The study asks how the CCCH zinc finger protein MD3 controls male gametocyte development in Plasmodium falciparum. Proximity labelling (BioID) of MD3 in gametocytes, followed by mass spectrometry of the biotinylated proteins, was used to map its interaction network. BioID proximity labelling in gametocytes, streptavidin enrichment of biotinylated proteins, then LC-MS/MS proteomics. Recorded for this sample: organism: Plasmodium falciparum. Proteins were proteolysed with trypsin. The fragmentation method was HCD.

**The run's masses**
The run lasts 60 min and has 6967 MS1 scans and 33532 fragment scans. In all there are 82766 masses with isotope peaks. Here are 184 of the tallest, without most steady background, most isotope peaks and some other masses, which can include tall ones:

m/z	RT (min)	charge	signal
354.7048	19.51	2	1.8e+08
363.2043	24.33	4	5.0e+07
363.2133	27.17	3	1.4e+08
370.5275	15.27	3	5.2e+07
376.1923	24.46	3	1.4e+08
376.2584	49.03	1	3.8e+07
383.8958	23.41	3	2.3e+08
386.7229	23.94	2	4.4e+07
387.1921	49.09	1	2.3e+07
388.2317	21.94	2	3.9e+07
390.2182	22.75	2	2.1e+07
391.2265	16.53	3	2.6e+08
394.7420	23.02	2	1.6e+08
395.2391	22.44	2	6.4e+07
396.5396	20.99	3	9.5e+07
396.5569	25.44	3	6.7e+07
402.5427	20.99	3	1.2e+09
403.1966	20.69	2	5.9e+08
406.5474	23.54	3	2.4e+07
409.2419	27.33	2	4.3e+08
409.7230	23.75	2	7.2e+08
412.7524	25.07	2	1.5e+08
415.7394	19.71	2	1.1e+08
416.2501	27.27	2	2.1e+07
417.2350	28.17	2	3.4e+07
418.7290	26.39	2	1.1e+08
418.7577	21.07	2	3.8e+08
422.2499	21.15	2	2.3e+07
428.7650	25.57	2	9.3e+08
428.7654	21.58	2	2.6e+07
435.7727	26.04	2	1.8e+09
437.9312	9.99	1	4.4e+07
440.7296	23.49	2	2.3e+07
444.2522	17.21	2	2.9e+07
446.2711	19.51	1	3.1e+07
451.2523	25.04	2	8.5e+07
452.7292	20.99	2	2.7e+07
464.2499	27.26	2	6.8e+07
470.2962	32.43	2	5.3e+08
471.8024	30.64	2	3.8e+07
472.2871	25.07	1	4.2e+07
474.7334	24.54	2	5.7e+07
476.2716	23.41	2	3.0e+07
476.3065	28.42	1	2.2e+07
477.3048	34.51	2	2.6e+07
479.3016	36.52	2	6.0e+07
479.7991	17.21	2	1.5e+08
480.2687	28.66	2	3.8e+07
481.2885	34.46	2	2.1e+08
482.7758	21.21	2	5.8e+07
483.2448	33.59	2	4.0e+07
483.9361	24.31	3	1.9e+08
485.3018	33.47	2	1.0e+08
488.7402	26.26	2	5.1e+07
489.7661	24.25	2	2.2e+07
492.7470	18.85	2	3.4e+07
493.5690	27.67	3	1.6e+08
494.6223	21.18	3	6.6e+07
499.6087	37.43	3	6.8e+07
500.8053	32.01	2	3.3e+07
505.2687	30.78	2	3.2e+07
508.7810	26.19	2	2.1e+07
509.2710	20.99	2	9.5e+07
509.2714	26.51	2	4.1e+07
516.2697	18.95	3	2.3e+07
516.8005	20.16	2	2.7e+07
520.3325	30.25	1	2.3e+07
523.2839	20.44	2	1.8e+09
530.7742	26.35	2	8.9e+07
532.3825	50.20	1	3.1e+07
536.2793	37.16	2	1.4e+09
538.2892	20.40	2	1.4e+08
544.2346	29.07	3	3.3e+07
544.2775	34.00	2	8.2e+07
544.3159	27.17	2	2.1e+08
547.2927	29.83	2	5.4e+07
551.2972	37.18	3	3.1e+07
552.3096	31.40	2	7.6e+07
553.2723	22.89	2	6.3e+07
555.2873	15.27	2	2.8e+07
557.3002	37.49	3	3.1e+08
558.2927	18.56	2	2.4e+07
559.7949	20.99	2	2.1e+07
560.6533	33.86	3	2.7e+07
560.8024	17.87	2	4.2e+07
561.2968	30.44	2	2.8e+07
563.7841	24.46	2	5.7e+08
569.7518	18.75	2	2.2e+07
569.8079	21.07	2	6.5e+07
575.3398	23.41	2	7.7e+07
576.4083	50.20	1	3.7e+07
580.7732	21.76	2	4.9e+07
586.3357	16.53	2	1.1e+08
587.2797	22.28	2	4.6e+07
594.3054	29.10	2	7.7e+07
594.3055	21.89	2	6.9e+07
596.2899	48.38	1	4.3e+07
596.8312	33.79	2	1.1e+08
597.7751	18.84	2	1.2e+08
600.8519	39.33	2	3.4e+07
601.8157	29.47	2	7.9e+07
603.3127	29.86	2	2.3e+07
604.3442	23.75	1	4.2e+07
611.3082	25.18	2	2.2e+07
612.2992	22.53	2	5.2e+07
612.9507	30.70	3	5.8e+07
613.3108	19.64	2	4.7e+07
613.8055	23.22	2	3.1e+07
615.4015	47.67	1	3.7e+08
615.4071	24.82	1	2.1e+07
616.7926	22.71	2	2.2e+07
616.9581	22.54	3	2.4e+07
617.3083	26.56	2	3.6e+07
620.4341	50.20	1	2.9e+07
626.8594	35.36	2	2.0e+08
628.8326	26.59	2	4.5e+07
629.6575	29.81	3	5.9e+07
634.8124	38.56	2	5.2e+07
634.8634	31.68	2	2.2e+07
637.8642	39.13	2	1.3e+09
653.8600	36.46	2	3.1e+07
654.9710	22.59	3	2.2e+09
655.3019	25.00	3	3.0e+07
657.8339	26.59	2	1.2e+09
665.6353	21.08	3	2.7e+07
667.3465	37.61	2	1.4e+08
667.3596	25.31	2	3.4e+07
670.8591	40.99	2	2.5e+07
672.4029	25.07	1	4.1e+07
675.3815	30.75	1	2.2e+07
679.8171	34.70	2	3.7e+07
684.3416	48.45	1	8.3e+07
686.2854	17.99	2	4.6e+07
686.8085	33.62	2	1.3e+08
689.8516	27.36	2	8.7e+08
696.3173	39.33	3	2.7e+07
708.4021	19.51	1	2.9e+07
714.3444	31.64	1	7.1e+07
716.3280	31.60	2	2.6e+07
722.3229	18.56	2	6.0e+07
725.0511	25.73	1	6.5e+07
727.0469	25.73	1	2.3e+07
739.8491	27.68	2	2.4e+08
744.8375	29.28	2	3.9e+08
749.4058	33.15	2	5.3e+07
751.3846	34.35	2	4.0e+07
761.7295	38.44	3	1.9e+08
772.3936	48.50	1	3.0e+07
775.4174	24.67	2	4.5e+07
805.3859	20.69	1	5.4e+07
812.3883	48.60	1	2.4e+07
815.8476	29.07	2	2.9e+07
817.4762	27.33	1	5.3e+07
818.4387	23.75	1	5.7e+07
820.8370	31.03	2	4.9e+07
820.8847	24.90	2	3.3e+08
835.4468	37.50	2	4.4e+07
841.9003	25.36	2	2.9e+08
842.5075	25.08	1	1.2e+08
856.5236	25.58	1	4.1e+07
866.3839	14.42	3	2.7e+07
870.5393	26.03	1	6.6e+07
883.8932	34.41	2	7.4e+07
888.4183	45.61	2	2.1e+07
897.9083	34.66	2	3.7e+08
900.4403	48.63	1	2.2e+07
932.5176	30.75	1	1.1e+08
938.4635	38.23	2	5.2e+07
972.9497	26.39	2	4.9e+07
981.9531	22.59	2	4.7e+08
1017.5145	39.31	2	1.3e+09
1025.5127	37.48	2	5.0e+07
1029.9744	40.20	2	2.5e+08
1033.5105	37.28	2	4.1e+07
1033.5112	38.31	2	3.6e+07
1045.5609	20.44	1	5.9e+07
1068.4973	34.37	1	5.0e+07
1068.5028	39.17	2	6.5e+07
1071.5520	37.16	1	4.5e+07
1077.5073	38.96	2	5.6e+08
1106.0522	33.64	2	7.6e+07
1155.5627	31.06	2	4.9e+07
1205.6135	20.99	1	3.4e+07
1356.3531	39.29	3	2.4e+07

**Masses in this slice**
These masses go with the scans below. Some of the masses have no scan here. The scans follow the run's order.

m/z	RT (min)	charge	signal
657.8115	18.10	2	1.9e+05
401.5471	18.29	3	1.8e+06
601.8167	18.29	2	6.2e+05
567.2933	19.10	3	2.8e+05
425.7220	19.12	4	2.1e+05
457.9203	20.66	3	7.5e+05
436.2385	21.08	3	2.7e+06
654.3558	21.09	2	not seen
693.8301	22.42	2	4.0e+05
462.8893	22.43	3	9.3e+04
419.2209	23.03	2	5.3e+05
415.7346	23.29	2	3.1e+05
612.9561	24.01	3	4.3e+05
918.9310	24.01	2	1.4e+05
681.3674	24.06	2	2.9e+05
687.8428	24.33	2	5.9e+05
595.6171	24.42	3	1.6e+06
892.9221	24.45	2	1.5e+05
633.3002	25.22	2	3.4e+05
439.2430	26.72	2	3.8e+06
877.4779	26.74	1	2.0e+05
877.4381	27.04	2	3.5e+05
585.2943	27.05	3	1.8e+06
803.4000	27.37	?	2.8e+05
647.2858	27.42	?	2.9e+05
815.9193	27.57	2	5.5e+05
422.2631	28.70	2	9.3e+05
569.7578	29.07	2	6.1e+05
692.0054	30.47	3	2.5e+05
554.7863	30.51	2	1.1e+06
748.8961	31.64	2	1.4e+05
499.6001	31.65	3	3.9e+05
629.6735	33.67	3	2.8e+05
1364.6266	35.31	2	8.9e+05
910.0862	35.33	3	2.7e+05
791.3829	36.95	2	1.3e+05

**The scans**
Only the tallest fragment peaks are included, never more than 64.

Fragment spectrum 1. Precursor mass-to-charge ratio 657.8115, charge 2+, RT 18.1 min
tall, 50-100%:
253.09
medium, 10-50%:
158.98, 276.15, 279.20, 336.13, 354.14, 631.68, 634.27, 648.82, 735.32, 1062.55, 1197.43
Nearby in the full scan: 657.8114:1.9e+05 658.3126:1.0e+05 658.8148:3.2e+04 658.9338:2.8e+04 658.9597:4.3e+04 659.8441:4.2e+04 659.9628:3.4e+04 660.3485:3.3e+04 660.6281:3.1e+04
Peak identities: 276.15 [y2 +EK] | 634.27 [y5 +NDE] | 735.32 [y6 +T] | 1062.55 [y9 +TLI] | 253.09 [b2 +DH] | 354.14 [b3 +T] | 336.13 [b3-H2O] | 648.82 [prec-H2O++]
Call: DHTLITNDEEK (0.99)

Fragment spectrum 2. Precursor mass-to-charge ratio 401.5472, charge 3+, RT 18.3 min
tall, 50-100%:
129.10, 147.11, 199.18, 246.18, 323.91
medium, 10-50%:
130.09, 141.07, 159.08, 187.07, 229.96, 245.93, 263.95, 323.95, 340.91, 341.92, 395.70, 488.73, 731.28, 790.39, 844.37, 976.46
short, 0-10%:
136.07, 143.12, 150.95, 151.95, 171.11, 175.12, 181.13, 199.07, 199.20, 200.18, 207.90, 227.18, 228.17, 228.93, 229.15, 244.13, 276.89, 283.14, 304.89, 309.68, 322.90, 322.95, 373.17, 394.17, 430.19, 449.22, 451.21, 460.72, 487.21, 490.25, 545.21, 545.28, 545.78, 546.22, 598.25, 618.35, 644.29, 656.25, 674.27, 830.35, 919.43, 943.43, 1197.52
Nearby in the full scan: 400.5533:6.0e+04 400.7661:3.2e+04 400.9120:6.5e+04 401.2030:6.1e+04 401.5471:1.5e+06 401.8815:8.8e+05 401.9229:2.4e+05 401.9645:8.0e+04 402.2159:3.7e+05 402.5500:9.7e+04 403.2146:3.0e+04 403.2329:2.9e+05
Peak identities: 147.11 [y1 +K] | 246.18 [y2 +V] | 490.25 [y4 +ED] | 618.35 [y5 +K] | 309.68 [y5++] | 790.39 [y7 +GD] | 395.70 [y7++] | 919.43 [y8 +E] | 976.46 [y9 +G] | 488.73 [y9++] | 545.28 [y10++ +L] | 227.18 [b2 +LL] | 129.10 [y1-H2O] | 130.09 [y1-NH3] | 228.17 [y2-H2O] | 229.15 [y2-NH3] | 451.21 [y8-H2O++] | 199.18 [a2] | 373.17 [internal-DKE] | 430.19 [internal-EGDK] | 200.18 [a2 M+1]
Call: LLGEGDKEDVK (0.99)

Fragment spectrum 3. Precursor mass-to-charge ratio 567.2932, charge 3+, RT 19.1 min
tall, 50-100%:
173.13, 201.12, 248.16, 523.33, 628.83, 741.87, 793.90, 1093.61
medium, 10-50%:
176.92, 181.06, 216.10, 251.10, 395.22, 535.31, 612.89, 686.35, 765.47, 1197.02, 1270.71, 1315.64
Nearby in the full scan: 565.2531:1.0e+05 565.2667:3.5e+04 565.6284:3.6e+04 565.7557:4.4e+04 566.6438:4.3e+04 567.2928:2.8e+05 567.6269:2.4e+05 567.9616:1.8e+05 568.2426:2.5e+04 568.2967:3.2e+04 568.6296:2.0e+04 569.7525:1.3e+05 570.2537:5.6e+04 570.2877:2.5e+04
Peak identities: 248.16 [y2 +TK] | 395.22 [y3 +F] | 523.33 [y4 +K] | 765.47 [y6 +NK] | 1093.61 [y9 +NDV] | 628.83 [y10++ +Y] | 686.35 [y11++ +D] | 793.90 [y13++ +SQ] | 201.12 [b2 +LS] | 741.87 [y12-NH3++] | 173.13 [a2] | 216.10 [internal-SQ]
Call: LSQDYNDVNKKFTK (0.99)

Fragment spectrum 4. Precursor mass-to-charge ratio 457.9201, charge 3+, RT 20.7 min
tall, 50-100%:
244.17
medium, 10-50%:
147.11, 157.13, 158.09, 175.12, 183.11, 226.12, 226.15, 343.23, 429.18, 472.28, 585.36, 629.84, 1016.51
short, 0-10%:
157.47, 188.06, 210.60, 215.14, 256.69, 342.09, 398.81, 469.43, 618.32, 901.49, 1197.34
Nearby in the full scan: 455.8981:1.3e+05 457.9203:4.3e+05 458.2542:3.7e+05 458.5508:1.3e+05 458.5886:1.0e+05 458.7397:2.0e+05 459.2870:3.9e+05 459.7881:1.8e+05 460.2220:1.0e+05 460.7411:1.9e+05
Peak identities: 147.11 [y1 +K] | 244.17 [y2 +P] | 343.23 [y3 +V] | 472.28 [y4 +E] | 585.36 [y5 +L] | 901.49 [y8 +QST] | 1016.51 [y9 +D] | 629.84 [y11++ +NK] | 226.15 [y2-H2O] | 215.14 [internal-TL]
Call: INKDQSTLEVPK (0.99)

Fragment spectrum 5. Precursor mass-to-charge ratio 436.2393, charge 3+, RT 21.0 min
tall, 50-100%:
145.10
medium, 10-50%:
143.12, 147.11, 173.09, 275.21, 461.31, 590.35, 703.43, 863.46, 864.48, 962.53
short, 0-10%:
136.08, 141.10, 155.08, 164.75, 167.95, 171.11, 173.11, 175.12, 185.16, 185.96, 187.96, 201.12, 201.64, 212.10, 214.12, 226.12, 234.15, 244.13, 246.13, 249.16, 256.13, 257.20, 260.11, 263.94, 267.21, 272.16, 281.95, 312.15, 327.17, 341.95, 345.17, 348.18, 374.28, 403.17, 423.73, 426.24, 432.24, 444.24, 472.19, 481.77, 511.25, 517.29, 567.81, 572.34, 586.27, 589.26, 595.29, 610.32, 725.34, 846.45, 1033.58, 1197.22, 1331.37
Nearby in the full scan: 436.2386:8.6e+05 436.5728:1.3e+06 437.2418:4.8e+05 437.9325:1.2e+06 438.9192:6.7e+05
Peak identities: 147.11 [y1 +K] | 275.21 [y2 +K] | 374.28 [y3 +V] | 461.31 [y4 +S] | 590.35 [y5 +E] | 703.43 [y6 +L] | 863.46 [y7 +C[+57.0215]] | 432.24 [y7++] | 962.53 [y8 +V] | 481.77 [y8++] | 1033.58 [y9 +A] | 517.29 [y9++] | 567.81 [y10++ +T] | 173.09 [b2 +TA] | 345.17 [b4 +TA] | 444.24 [b5 +V] | 257.20 [y2-H2O] | 572.34 [y5-H2O] | 846.45 [y7-NH3] | 423.73 [y7-NH3++] | 155.08 [b2-H2O] | 256.13 [b3-H2O] | 327.17 [b4-H2O] | 426.24 [b5-H2O] | 586.27 [b6-H2O] | 145.10 [a2] | 143.12 [internal-AV-CO] | 171.11 [internal-AV] | 226.12 [internal-ATA-H2O] | 244.13 [internal-ATA] | 260.11 [internal-VC[+57.0215]] | 272.16 [internal-TAV] | 403.17 [internal-C[+57.0215]LE]
Call: TATAVC[+57.0215]LESVKK (0.99)

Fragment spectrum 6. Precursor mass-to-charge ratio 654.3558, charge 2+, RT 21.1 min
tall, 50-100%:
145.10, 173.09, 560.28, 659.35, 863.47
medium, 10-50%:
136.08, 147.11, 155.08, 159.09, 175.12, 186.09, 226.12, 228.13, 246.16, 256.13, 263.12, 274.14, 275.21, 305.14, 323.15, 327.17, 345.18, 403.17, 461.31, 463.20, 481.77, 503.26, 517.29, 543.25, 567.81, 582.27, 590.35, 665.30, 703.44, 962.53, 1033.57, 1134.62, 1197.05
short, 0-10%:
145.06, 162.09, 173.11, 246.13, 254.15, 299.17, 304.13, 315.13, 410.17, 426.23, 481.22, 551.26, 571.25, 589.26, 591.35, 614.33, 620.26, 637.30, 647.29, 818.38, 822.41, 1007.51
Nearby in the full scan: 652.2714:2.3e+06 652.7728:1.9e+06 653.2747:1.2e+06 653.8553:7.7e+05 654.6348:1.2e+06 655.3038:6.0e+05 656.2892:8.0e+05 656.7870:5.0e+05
Peak identities: 147.11 [y1 +K] | 275.21 [y2 +K] | 461.31 [y4 +SV] | 590.35 [y5 +E] | 703.44 [y6 +L] | 863.47 [y7 +C[+57.0215]] | 962.53 [y8 +V] | 481.77 [y8++] | 1033.57 [y9 +A] | 517.29 [y9++] | 1134.62 [y10 +T] | 567.81 [y10++] | 173.09 [b2 +TA] | 274.14 [b3 +T] | 345.18 [b4 +A] | 155.08 [b2-H2O] | 256.13 [b3-H2O] | 327.17 [b4-H2O] | 426.23 [b5-H2O] | 145.10 [a2] | 403.17 [internal-C[+57.0215]LE]
Call: TATAVC[+57.0215]LESVKK isolated at M+1 (0.99)

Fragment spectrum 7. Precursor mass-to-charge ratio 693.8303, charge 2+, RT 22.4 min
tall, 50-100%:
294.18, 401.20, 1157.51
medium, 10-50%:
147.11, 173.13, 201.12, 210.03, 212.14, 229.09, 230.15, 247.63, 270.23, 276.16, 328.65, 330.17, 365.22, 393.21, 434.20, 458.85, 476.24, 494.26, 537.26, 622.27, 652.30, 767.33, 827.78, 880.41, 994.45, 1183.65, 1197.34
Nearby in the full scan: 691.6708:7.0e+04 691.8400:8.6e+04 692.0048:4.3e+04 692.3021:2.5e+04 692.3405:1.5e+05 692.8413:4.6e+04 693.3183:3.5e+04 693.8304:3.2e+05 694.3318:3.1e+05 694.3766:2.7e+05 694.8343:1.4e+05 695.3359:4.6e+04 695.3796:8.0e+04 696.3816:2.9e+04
Peak identities: 147.11 [y1 +K] | 276.16 [y2 +E] | 537.26 [y4 +NF] | 652.30 [y5 +D] | 767.33 [y6 +D] | 880.41 [y7 +I] | 994.45 [y8 +N] | 1157.51 [y9 +Y] | 230.15 [b2 +TK] | 393.21 [b3 +Y] | 212.14 [b2-H2O] | 365.22 [a3]
Call: TKYNIDDNFEK (0.99)

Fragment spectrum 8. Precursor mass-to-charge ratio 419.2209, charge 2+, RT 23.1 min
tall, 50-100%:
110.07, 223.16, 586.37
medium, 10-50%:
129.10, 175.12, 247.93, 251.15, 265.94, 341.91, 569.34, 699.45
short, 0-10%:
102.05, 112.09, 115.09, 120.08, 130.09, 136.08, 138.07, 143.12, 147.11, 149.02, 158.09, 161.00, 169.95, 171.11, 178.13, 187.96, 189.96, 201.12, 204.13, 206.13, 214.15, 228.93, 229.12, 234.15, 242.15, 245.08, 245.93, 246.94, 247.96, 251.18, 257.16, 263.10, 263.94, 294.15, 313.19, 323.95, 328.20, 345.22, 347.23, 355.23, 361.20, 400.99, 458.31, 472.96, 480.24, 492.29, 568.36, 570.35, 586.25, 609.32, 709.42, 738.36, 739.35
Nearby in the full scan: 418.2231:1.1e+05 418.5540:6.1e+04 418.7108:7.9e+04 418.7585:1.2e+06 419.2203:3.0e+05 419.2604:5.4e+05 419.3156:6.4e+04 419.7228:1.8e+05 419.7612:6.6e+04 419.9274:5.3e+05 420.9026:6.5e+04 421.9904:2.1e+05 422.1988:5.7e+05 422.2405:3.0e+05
Peak identities: 147.11 [y1 +K] | 234.15 [y2 +S] | 347.23 [y3 +I] | 609.32 [y5 +DF] | 738.36 [y6 +E] | 229.12 [b2 +VE] | 129.10 [y1-H2O] | 130.09 [y1-NH3] | 201.12 [a2] | 102.05 [immonium E] | 120.08 [immonium F]
Call: VEDFISK (0.80); LDEVFSK (0.10)

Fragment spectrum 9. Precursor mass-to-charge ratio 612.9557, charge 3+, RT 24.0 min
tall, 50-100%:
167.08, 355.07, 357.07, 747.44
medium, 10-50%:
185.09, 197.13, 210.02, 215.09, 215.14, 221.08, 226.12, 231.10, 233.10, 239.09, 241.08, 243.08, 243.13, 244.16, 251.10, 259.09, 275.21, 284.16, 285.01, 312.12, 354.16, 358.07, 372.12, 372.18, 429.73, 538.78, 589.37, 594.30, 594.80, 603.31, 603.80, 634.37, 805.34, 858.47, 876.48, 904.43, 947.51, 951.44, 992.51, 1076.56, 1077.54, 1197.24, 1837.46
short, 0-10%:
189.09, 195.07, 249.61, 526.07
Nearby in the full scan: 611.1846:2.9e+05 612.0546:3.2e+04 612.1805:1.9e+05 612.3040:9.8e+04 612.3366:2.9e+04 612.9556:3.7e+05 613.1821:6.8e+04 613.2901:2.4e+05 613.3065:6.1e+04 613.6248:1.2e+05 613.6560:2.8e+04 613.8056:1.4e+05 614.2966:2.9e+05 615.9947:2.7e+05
Peak identities: 275.21 [y2 +KK] | 589.37 [y5 +SNL] | 747.44 [y7 +GT] | 876.48 [y8 +E] | 947.51 [y9 +A] | 1076.56 [y10 +E] | 538.78 [y10++] | 603.31 [y11++ +E] | 858.47 [y8-H2O] | 429.73 [y8-H2O++] | 594.30 [y11-H2O++] | 594.80 [y11-NH3++] | 243.08 [b2-H2O] | 372.12 [b3-H2O] | 233.10 [a2] | 603.80 [y11++ M+1]
Call: EMEELEEAEGTSNLKK (0.90)

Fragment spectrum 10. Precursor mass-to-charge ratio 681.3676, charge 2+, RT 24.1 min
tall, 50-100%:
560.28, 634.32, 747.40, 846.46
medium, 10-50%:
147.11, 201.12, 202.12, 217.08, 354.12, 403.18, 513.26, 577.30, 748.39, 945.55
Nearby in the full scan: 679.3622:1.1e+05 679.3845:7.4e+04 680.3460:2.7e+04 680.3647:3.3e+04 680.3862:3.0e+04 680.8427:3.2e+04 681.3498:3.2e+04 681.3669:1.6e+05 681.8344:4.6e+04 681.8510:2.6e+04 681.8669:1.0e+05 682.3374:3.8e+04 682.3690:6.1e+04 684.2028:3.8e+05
Peak identities: 147.11 [y1 +K] | 577.30 [y6] | 634.32 [y7 +G] | 747.40 [y8 +I] | 846.46 [y9 +V] | 201.12 [b2 +LS] | 217.08 [internal-SE] | 403.18 [internal-SSEV]
Call: LSSEVVIGSGNTAK (0.99)

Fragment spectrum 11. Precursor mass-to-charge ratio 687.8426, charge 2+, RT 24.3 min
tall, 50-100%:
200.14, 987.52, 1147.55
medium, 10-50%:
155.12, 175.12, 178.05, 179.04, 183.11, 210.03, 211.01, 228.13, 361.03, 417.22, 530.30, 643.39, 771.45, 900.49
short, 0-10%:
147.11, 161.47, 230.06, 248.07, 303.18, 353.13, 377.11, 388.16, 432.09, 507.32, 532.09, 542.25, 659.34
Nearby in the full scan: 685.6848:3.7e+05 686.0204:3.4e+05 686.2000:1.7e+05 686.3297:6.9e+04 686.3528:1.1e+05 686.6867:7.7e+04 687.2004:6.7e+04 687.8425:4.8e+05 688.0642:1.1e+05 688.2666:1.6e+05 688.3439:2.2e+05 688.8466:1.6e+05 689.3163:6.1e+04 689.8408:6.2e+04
Peak identities: 175.12 [y1 +R] | 303.18 [y2 +Q] | 417.22 [y3 +N] | 530.30 [y4 +I] | 643.39 [y5 +L] | 771.45 [y6 +Q] | 900.49 [y7 +E] | 987.52 [y8 +S] | 1147.55 [y9 +C[+57.0215]] | 228.13 [b2 +NI] | 388.16 [b3 +C[+57.0215]] | 200.14 [a2] | 230.06 [internal-C[+57.0215]S-H2O] | 248.07 [internal-C[+57.0215]S] | 377.11 [internal-C[+57.0215]SE]
Call: NIC[+57.0215]SEQLINQR (0.99)

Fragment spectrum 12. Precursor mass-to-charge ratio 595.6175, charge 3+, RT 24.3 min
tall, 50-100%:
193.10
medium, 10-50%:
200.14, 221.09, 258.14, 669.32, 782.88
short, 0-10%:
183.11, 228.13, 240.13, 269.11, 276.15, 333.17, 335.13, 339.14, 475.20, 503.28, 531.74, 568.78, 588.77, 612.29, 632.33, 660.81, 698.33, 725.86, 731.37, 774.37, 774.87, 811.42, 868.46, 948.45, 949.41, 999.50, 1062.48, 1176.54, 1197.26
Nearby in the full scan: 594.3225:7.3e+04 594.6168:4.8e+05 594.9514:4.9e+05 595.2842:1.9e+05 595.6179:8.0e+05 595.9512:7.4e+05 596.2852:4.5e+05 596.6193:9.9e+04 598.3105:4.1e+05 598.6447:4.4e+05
Peak identities: 276.15 [y2 +EK] | 503.28 [y4 +NI] | 632.33 [y5 +E] | 868.46 [y7 +HV] | 999.50 [y8 +M] | 568.78 [y9++ +H] | 612.29 [y10++ +S] | 669.32 [y11++ +N] | 725.86 [y12++ +L] | 782.88 [y13++ +N] | 221.09 [b2 +GY] | 335.13 [b3 +N] | 258.14 [y2-H2O] | 660.81 [y11-NH3++] | 774.37 [y13-NH3++] | 193.10 [a2] | 200.14 [internal-NL-CO] | 228.13 [internal-NL] | 269.11 [internal-HM] | 339.14 [internal-NSH] | 774.87 [y13-NH3++ M+1]
Call: GYNLNSHMHVENIEK (0.99)

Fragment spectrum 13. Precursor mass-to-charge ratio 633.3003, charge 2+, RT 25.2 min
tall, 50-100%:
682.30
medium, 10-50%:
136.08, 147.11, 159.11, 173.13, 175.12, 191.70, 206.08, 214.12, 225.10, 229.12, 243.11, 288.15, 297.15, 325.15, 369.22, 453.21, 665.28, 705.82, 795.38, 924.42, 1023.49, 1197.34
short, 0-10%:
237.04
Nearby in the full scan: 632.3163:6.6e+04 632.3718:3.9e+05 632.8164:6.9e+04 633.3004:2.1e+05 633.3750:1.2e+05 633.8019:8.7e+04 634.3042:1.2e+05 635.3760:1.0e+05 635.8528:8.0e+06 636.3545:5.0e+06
Peak identities: 175.12 [y1 +R] | 682.30 [y5] | 795.38 [y6 +L] | 924.42 [y7 +E] | 1023.49 [y8 +V] | 243.11 [b2 +QN] | 665.28 [y5-NH3] | 225.10 [b2-H2O] | 325.15 [b3-NH3] | 453.21 [b4-H2O] | 214.12 [internal-NV] | 136.08 [immonium Y]
Call: QNVELPYSC[+57.0215]R (0.99)

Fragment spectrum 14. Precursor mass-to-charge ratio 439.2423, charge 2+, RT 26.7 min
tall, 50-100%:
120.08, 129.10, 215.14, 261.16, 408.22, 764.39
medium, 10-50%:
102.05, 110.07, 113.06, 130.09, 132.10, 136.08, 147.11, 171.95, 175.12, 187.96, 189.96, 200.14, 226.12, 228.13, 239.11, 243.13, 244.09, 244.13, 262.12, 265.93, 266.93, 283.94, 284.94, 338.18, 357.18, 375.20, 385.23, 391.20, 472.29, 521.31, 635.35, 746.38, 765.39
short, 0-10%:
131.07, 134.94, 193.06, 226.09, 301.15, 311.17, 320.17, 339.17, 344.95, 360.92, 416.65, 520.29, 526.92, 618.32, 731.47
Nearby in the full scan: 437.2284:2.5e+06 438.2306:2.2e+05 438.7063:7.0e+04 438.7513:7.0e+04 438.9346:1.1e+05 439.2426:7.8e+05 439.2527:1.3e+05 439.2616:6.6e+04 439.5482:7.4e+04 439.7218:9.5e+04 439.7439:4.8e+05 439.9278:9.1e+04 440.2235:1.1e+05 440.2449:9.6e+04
Peak identities: 147.11 [y1 +K] | 261.16 [y2 +N] | 408.22 [y3 +F] | 521.31 [y4 +I] | 635.35 [y5 +N] | 764.39 [y6 +E] | 243.13 [b2 +IE] | 357.18 [b3 +N] | 129.10 [y1-H2O] | 130.09 [y1-NH3] | 244.13 [y2-NH3] | 391.20 [y3-NH3] | 618.32 [y5-NH3] | 746.38 [y6-H2O] | 339.17 [b3-H2O] | 215.14 [a2] | 200.14 [internal-NI-CO] | 228.13 [internal-NI] | 244.09 [internal-EN] | 375.20 [internal-NIF] | 102.05 [immonium E] | 120.08 [immonium F]
Call: IENIFNK (0.99)

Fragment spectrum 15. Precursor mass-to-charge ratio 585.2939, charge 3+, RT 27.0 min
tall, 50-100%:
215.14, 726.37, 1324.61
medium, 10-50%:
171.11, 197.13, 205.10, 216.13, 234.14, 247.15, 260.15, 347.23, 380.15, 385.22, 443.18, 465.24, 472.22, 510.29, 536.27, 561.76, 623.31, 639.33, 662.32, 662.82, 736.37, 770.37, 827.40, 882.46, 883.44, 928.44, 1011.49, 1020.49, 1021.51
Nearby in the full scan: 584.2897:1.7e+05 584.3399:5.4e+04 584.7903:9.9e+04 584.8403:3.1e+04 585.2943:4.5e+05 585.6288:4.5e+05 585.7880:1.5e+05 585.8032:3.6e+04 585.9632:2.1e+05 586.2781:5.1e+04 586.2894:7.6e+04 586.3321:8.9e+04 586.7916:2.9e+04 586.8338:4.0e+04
Peak identities: 234.14 [y2 +SK] | 347.23 [y3 +L] | 510.29 [y4 +Y] | 639.33 [y5 +E] | 726.37 [y6 +S] | 882.46 [y8 +GV] | 1011.49 [y9 +E] | 1324.61 [y12 +PSE] | 662.82 [y12++] | 171.11 [b2 +VA] | 216.13 [y2-H2O] | 380.15 [internal-SEY] | 443.18 [internal-PSEE]
Call: VAMKPSEEGVSEYLSK (0.99)
Likely interfering peptide: EITGFSPYEK, charge 2, m/z 585.79; its peaks: 536.27 [y4] | 623.31 [y5] | 770.37 [y6] | 827.40 [y7] | 928.44 [y8]

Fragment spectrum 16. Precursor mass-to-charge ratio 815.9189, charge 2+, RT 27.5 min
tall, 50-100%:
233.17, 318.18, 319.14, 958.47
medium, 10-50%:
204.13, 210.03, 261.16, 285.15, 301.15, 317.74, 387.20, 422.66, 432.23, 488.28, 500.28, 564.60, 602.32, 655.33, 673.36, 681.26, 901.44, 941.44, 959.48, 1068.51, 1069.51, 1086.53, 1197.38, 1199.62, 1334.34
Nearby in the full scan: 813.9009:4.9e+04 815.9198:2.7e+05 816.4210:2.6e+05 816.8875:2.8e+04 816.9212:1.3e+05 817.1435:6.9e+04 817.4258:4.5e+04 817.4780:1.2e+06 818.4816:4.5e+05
Peak identities: 204.13 [y2 +GK] | 488.28 [y5 +GIN] | 602.32 [y6 +N] | 901.44 [y9 +NNA] | 1086.53 [y11 +QG] | 1199.62 [y12 +L] | 261.16 [b2 +LF] | 318.18 [b3 +G] | 432.23 [b4 +N] | 673.36 [b6 +LQ] | 958.47 [b9 +GNN] | 301.15 [y3-NH3] | 1069.51 [y11-NH3] | 941.44 [b9-NH3] | 233.17 [a2] | 285.15 [internal-GNL] | 319.14 [internal-FGN]
Call: LFGNLQGNNANGINGK (0.99)

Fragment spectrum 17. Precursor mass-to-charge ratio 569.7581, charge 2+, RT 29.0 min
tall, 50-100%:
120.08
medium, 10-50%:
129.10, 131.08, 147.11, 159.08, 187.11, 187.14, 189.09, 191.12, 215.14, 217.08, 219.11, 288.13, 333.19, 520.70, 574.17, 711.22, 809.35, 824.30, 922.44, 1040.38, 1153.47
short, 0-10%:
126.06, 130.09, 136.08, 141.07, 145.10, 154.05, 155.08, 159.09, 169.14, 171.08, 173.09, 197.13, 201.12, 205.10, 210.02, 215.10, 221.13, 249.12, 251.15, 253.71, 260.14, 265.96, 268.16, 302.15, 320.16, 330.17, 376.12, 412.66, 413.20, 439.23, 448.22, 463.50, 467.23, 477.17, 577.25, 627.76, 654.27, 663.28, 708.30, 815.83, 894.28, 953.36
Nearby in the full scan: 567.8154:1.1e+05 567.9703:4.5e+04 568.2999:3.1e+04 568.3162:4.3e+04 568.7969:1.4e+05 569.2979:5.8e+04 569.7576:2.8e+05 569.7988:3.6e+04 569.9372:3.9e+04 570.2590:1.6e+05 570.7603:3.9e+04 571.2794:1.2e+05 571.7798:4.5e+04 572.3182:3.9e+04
Peak identities: 147.11 [y1 +K] | 333.19 [y2 +W] | 448.22 [y3 +D] | 708.30 [y5 +ME] | 809.35 [y6 +T] | 922.44 [y7 +L] | 217.08 [b2 +SE] | 330.17 [b3 +L] | 129.10 [y1-H2O] | 130.09 [y1-NH3] | 189.09 [a2] | 376.12 [internal-MED] | 477.17 [internal-TMED] | 159.09 [immonium W]
Call: SELTMEDWK (0.99)

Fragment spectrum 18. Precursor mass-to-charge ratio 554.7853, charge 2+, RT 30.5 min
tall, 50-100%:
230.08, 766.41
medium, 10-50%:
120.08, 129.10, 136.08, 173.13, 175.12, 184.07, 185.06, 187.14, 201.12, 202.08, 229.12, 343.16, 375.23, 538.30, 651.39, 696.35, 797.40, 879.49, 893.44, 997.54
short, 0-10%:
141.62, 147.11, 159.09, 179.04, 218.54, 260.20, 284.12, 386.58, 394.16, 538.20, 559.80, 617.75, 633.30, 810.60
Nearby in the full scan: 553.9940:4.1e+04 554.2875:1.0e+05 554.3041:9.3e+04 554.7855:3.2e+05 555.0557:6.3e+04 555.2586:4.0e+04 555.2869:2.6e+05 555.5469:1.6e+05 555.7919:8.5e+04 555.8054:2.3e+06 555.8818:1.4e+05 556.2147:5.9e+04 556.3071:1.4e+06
Peak identities: 175.12 [y1 +R] | 375.23 [y3 +SI] | 538.30 [y4 +Y] | 651.39 [y5 +I] | 766.41 [y6 +D] | 879.49 [y7 +I] | 230.08 [b2 +ND] | 343.16 [b3 +I] | 202.08 [a2] | 173.13 [internal-SI-CO] | 201.12 [internal-SI] | 229.12 [internal-DI] | 136.08 [immonium Y]
Call: NDIDIYSIR (0.99)

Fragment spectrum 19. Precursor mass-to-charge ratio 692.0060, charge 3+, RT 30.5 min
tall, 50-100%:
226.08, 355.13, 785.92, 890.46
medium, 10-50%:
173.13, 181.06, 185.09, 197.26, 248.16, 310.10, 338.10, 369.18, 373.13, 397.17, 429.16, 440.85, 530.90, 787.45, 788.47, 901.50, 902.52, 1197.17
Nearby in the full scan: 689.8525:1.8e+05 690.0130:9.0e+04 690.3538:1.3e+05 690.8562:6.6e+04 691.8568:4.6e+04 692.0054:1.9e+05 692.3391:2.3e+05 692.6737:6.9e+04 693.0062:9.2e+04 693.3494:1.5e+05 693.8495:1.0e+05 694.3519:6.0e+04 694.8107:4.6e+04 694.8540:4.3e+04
Peak identities: 248.16 [y2 +TK] | 787.45 [y7] | 901.50 [y8 +N] | 785.92 [y14++] | 373.13 [b3 +ENE] | 226.08 [b2-H2O] | 355.13 [b3-H2O] | 185.09 [internal-PS] | 429.16 [internal-PSED]
Call: ENEMPSEDLKNPSELITK (0.90)

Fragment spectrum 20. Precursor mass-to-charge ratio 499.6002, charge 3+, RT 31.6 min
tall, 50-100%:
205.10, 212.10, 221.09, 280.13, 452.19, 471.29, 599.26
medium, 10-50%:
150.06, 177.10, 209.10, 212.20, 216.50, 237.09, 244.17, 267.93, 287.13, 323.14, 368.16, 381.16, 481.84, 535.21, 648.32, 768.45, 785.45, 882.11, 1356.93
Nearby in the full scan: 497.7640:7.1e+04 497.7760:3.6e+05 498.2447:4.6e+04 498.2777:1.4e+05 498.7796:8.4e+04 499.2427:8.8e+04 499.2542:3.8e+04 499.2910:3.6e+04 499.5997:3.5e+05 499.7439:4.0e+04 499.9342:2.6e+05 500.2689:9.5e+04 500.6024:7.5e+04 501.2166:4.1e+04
Peak identities: 471.29 [y4] | 785.45 [y7 +SNL] | 209.10 [b2 +AH] | 323.14 [b3 +N] | 452.19 [b4 +E] | 599.26 [b5 +F]
Call: AHNEFISNLPNIK (0.99)

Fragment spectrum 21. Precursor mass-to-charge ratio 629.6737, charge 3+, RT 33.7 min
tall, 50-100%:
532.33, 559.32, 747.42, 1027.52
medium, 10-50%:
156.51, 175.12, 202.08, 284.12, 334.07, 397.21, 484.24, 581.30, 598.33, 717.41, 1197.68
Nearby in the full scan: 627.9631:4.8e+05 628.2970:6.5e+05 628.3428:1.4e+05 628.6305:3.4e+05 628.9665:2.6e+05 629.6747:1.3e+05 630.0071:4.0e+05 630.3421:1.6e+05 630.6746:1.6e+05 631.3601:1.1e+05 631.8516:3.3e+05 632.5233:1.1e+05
Peak identities: 175.12 [y1 +R] | 532.33 [y4 +PFL] | 747.42 [y6 +NT] | 598.33 [b5] | 1027.52 [b9] | 581.30 [b5-NH3] | 202.08 [internal-NS]
Call: KNNQIINSDINTPFLR (0.90)

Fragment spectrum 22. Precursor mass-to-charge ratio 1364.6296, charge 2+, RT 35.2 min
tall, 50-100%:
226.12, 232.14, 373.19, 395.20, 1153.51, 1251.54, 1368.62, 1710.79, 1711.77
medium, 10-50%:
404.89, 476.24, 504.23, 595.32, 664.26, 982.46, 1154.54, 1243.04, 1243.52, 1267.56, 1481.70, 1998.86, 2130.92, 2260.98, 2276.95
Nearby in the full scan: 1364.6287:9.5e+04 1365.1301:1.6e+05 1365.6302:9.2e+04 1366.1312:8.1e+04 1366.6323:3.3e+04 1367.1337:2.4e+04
Peak identities: 232.14 [y2 +GR] | 395.20 [y3 +Y] | 595.32 [y5 +SI] | 982.46 [y10] | 1153.51 [y12 +GN] | 1267.56 [y13 +N] | 1368.62 [y14 +T] | 1481.70 [y15 +I] | 1710.79 [y18 +GGD] | 1998.86 [y20 +C[+57.0215]Q] | 2276.95 [y22 +FM] | 1251.54 [y24++ +PQ] | 1243.04 [y24-NH3++] | 226.12 [internal-PQ] | 373.19 [internal-PQF] | 504.23 [internal-PQFM] | 664.26 [internal-PQFMC[+57.0215]]
Call: IIPQFMC[+57.0215]QGGDITNGNGSGGESIYGR (0.90)

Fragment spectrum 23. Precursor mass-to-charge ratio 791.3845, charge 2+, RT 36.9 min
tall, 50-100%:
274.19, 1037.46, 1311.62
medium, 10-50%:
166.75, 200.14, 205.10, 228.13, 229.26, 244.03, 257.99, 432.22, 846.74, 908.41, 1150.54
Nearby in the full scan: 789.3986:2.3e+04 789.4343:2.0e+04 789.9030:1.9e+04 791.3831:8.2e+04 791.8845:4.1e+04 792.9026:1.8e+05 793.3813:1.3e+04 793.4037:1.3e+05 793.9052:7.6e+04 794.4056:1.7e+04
Peak identities: 908.41 [y8] | 1037.46 [y9 +E] | 1150.54 [y10 +I] | 205.10 [b2 +GF] | 432.22 [b4 +IN] | 200.14 [internal-IN-CO] | 228.13 [internal-IN]
Call: GFINIETDESGLMR (0.90)

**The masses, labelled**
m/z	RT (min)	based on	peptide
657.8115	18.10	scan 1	DHTLITNDEEK
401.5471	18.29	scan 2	LLGEGDKEDVK
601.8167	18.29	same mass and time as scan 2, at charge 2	LLGEGDKEDVK
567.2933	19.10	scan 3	LSQDYNDVNKKFTK
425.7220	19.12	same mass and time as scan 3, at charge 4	LSQDYNDVNKKFTK
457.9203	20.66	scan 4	INKDQSTLEVPK
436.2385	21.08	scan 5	TATAVC[+57.0215]LESVKK
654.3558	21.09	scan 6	TATAVC[+57.0215]LESVKK isolated at M+1
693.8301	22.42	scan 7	TKYNIDDNFEK
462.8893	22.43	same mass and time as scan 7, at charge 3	TKYNIDDNFEK
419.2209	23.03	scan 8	VEDFISK (uncertain)
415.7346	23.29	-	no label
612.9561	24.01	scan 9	EMEELEEAEGTSNLKK
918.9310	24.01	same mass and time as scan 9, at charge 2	EMEELEEAEGTSNLKK
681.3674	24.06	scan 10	LSSEVVIGSGNTAK
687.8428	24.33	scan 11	NIC[+57.0215]SEQLINQR
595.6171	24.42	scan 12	GYNLNSHMHVENIEK
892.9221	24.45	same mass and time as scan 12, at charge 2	GYNLNSHMHVENIEK
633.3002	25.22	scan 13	QNVELPYSC[+57.0215]R
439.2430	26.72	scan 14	IENIFNK
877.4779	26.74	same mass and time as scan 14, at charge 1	IENIFNK
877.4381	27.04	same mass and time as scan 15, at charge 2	VAMKPSEEGVSEYLSK
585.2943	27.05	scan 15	VAMKPSEEGVSEYLSK
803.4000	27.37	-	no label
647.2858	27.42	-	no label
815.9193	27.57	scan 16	LFGNLQGNNANGINGK
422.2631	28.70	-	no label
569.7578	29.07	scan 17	SELTMEDWK
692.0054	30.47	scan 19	ENEMPSEDLKNPSELITK
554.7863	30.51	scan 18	NDIDIYSIR
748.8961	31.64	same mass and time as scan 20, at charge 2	AHNEFISNLPNIK
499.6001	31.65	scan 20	AHNEFISNLPNIK
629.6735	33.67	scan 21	KNNQIINSDINTPFLR
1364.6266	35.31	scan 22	IIPQFMC[+57.0215]QGGDITNGNGSGGESIYGR
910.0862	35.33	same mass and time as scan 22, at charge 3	IIPQFMC[+57.0215]QGGDITNGNGSGGESIYGR
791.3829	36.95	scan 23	GFINIETDESGLMR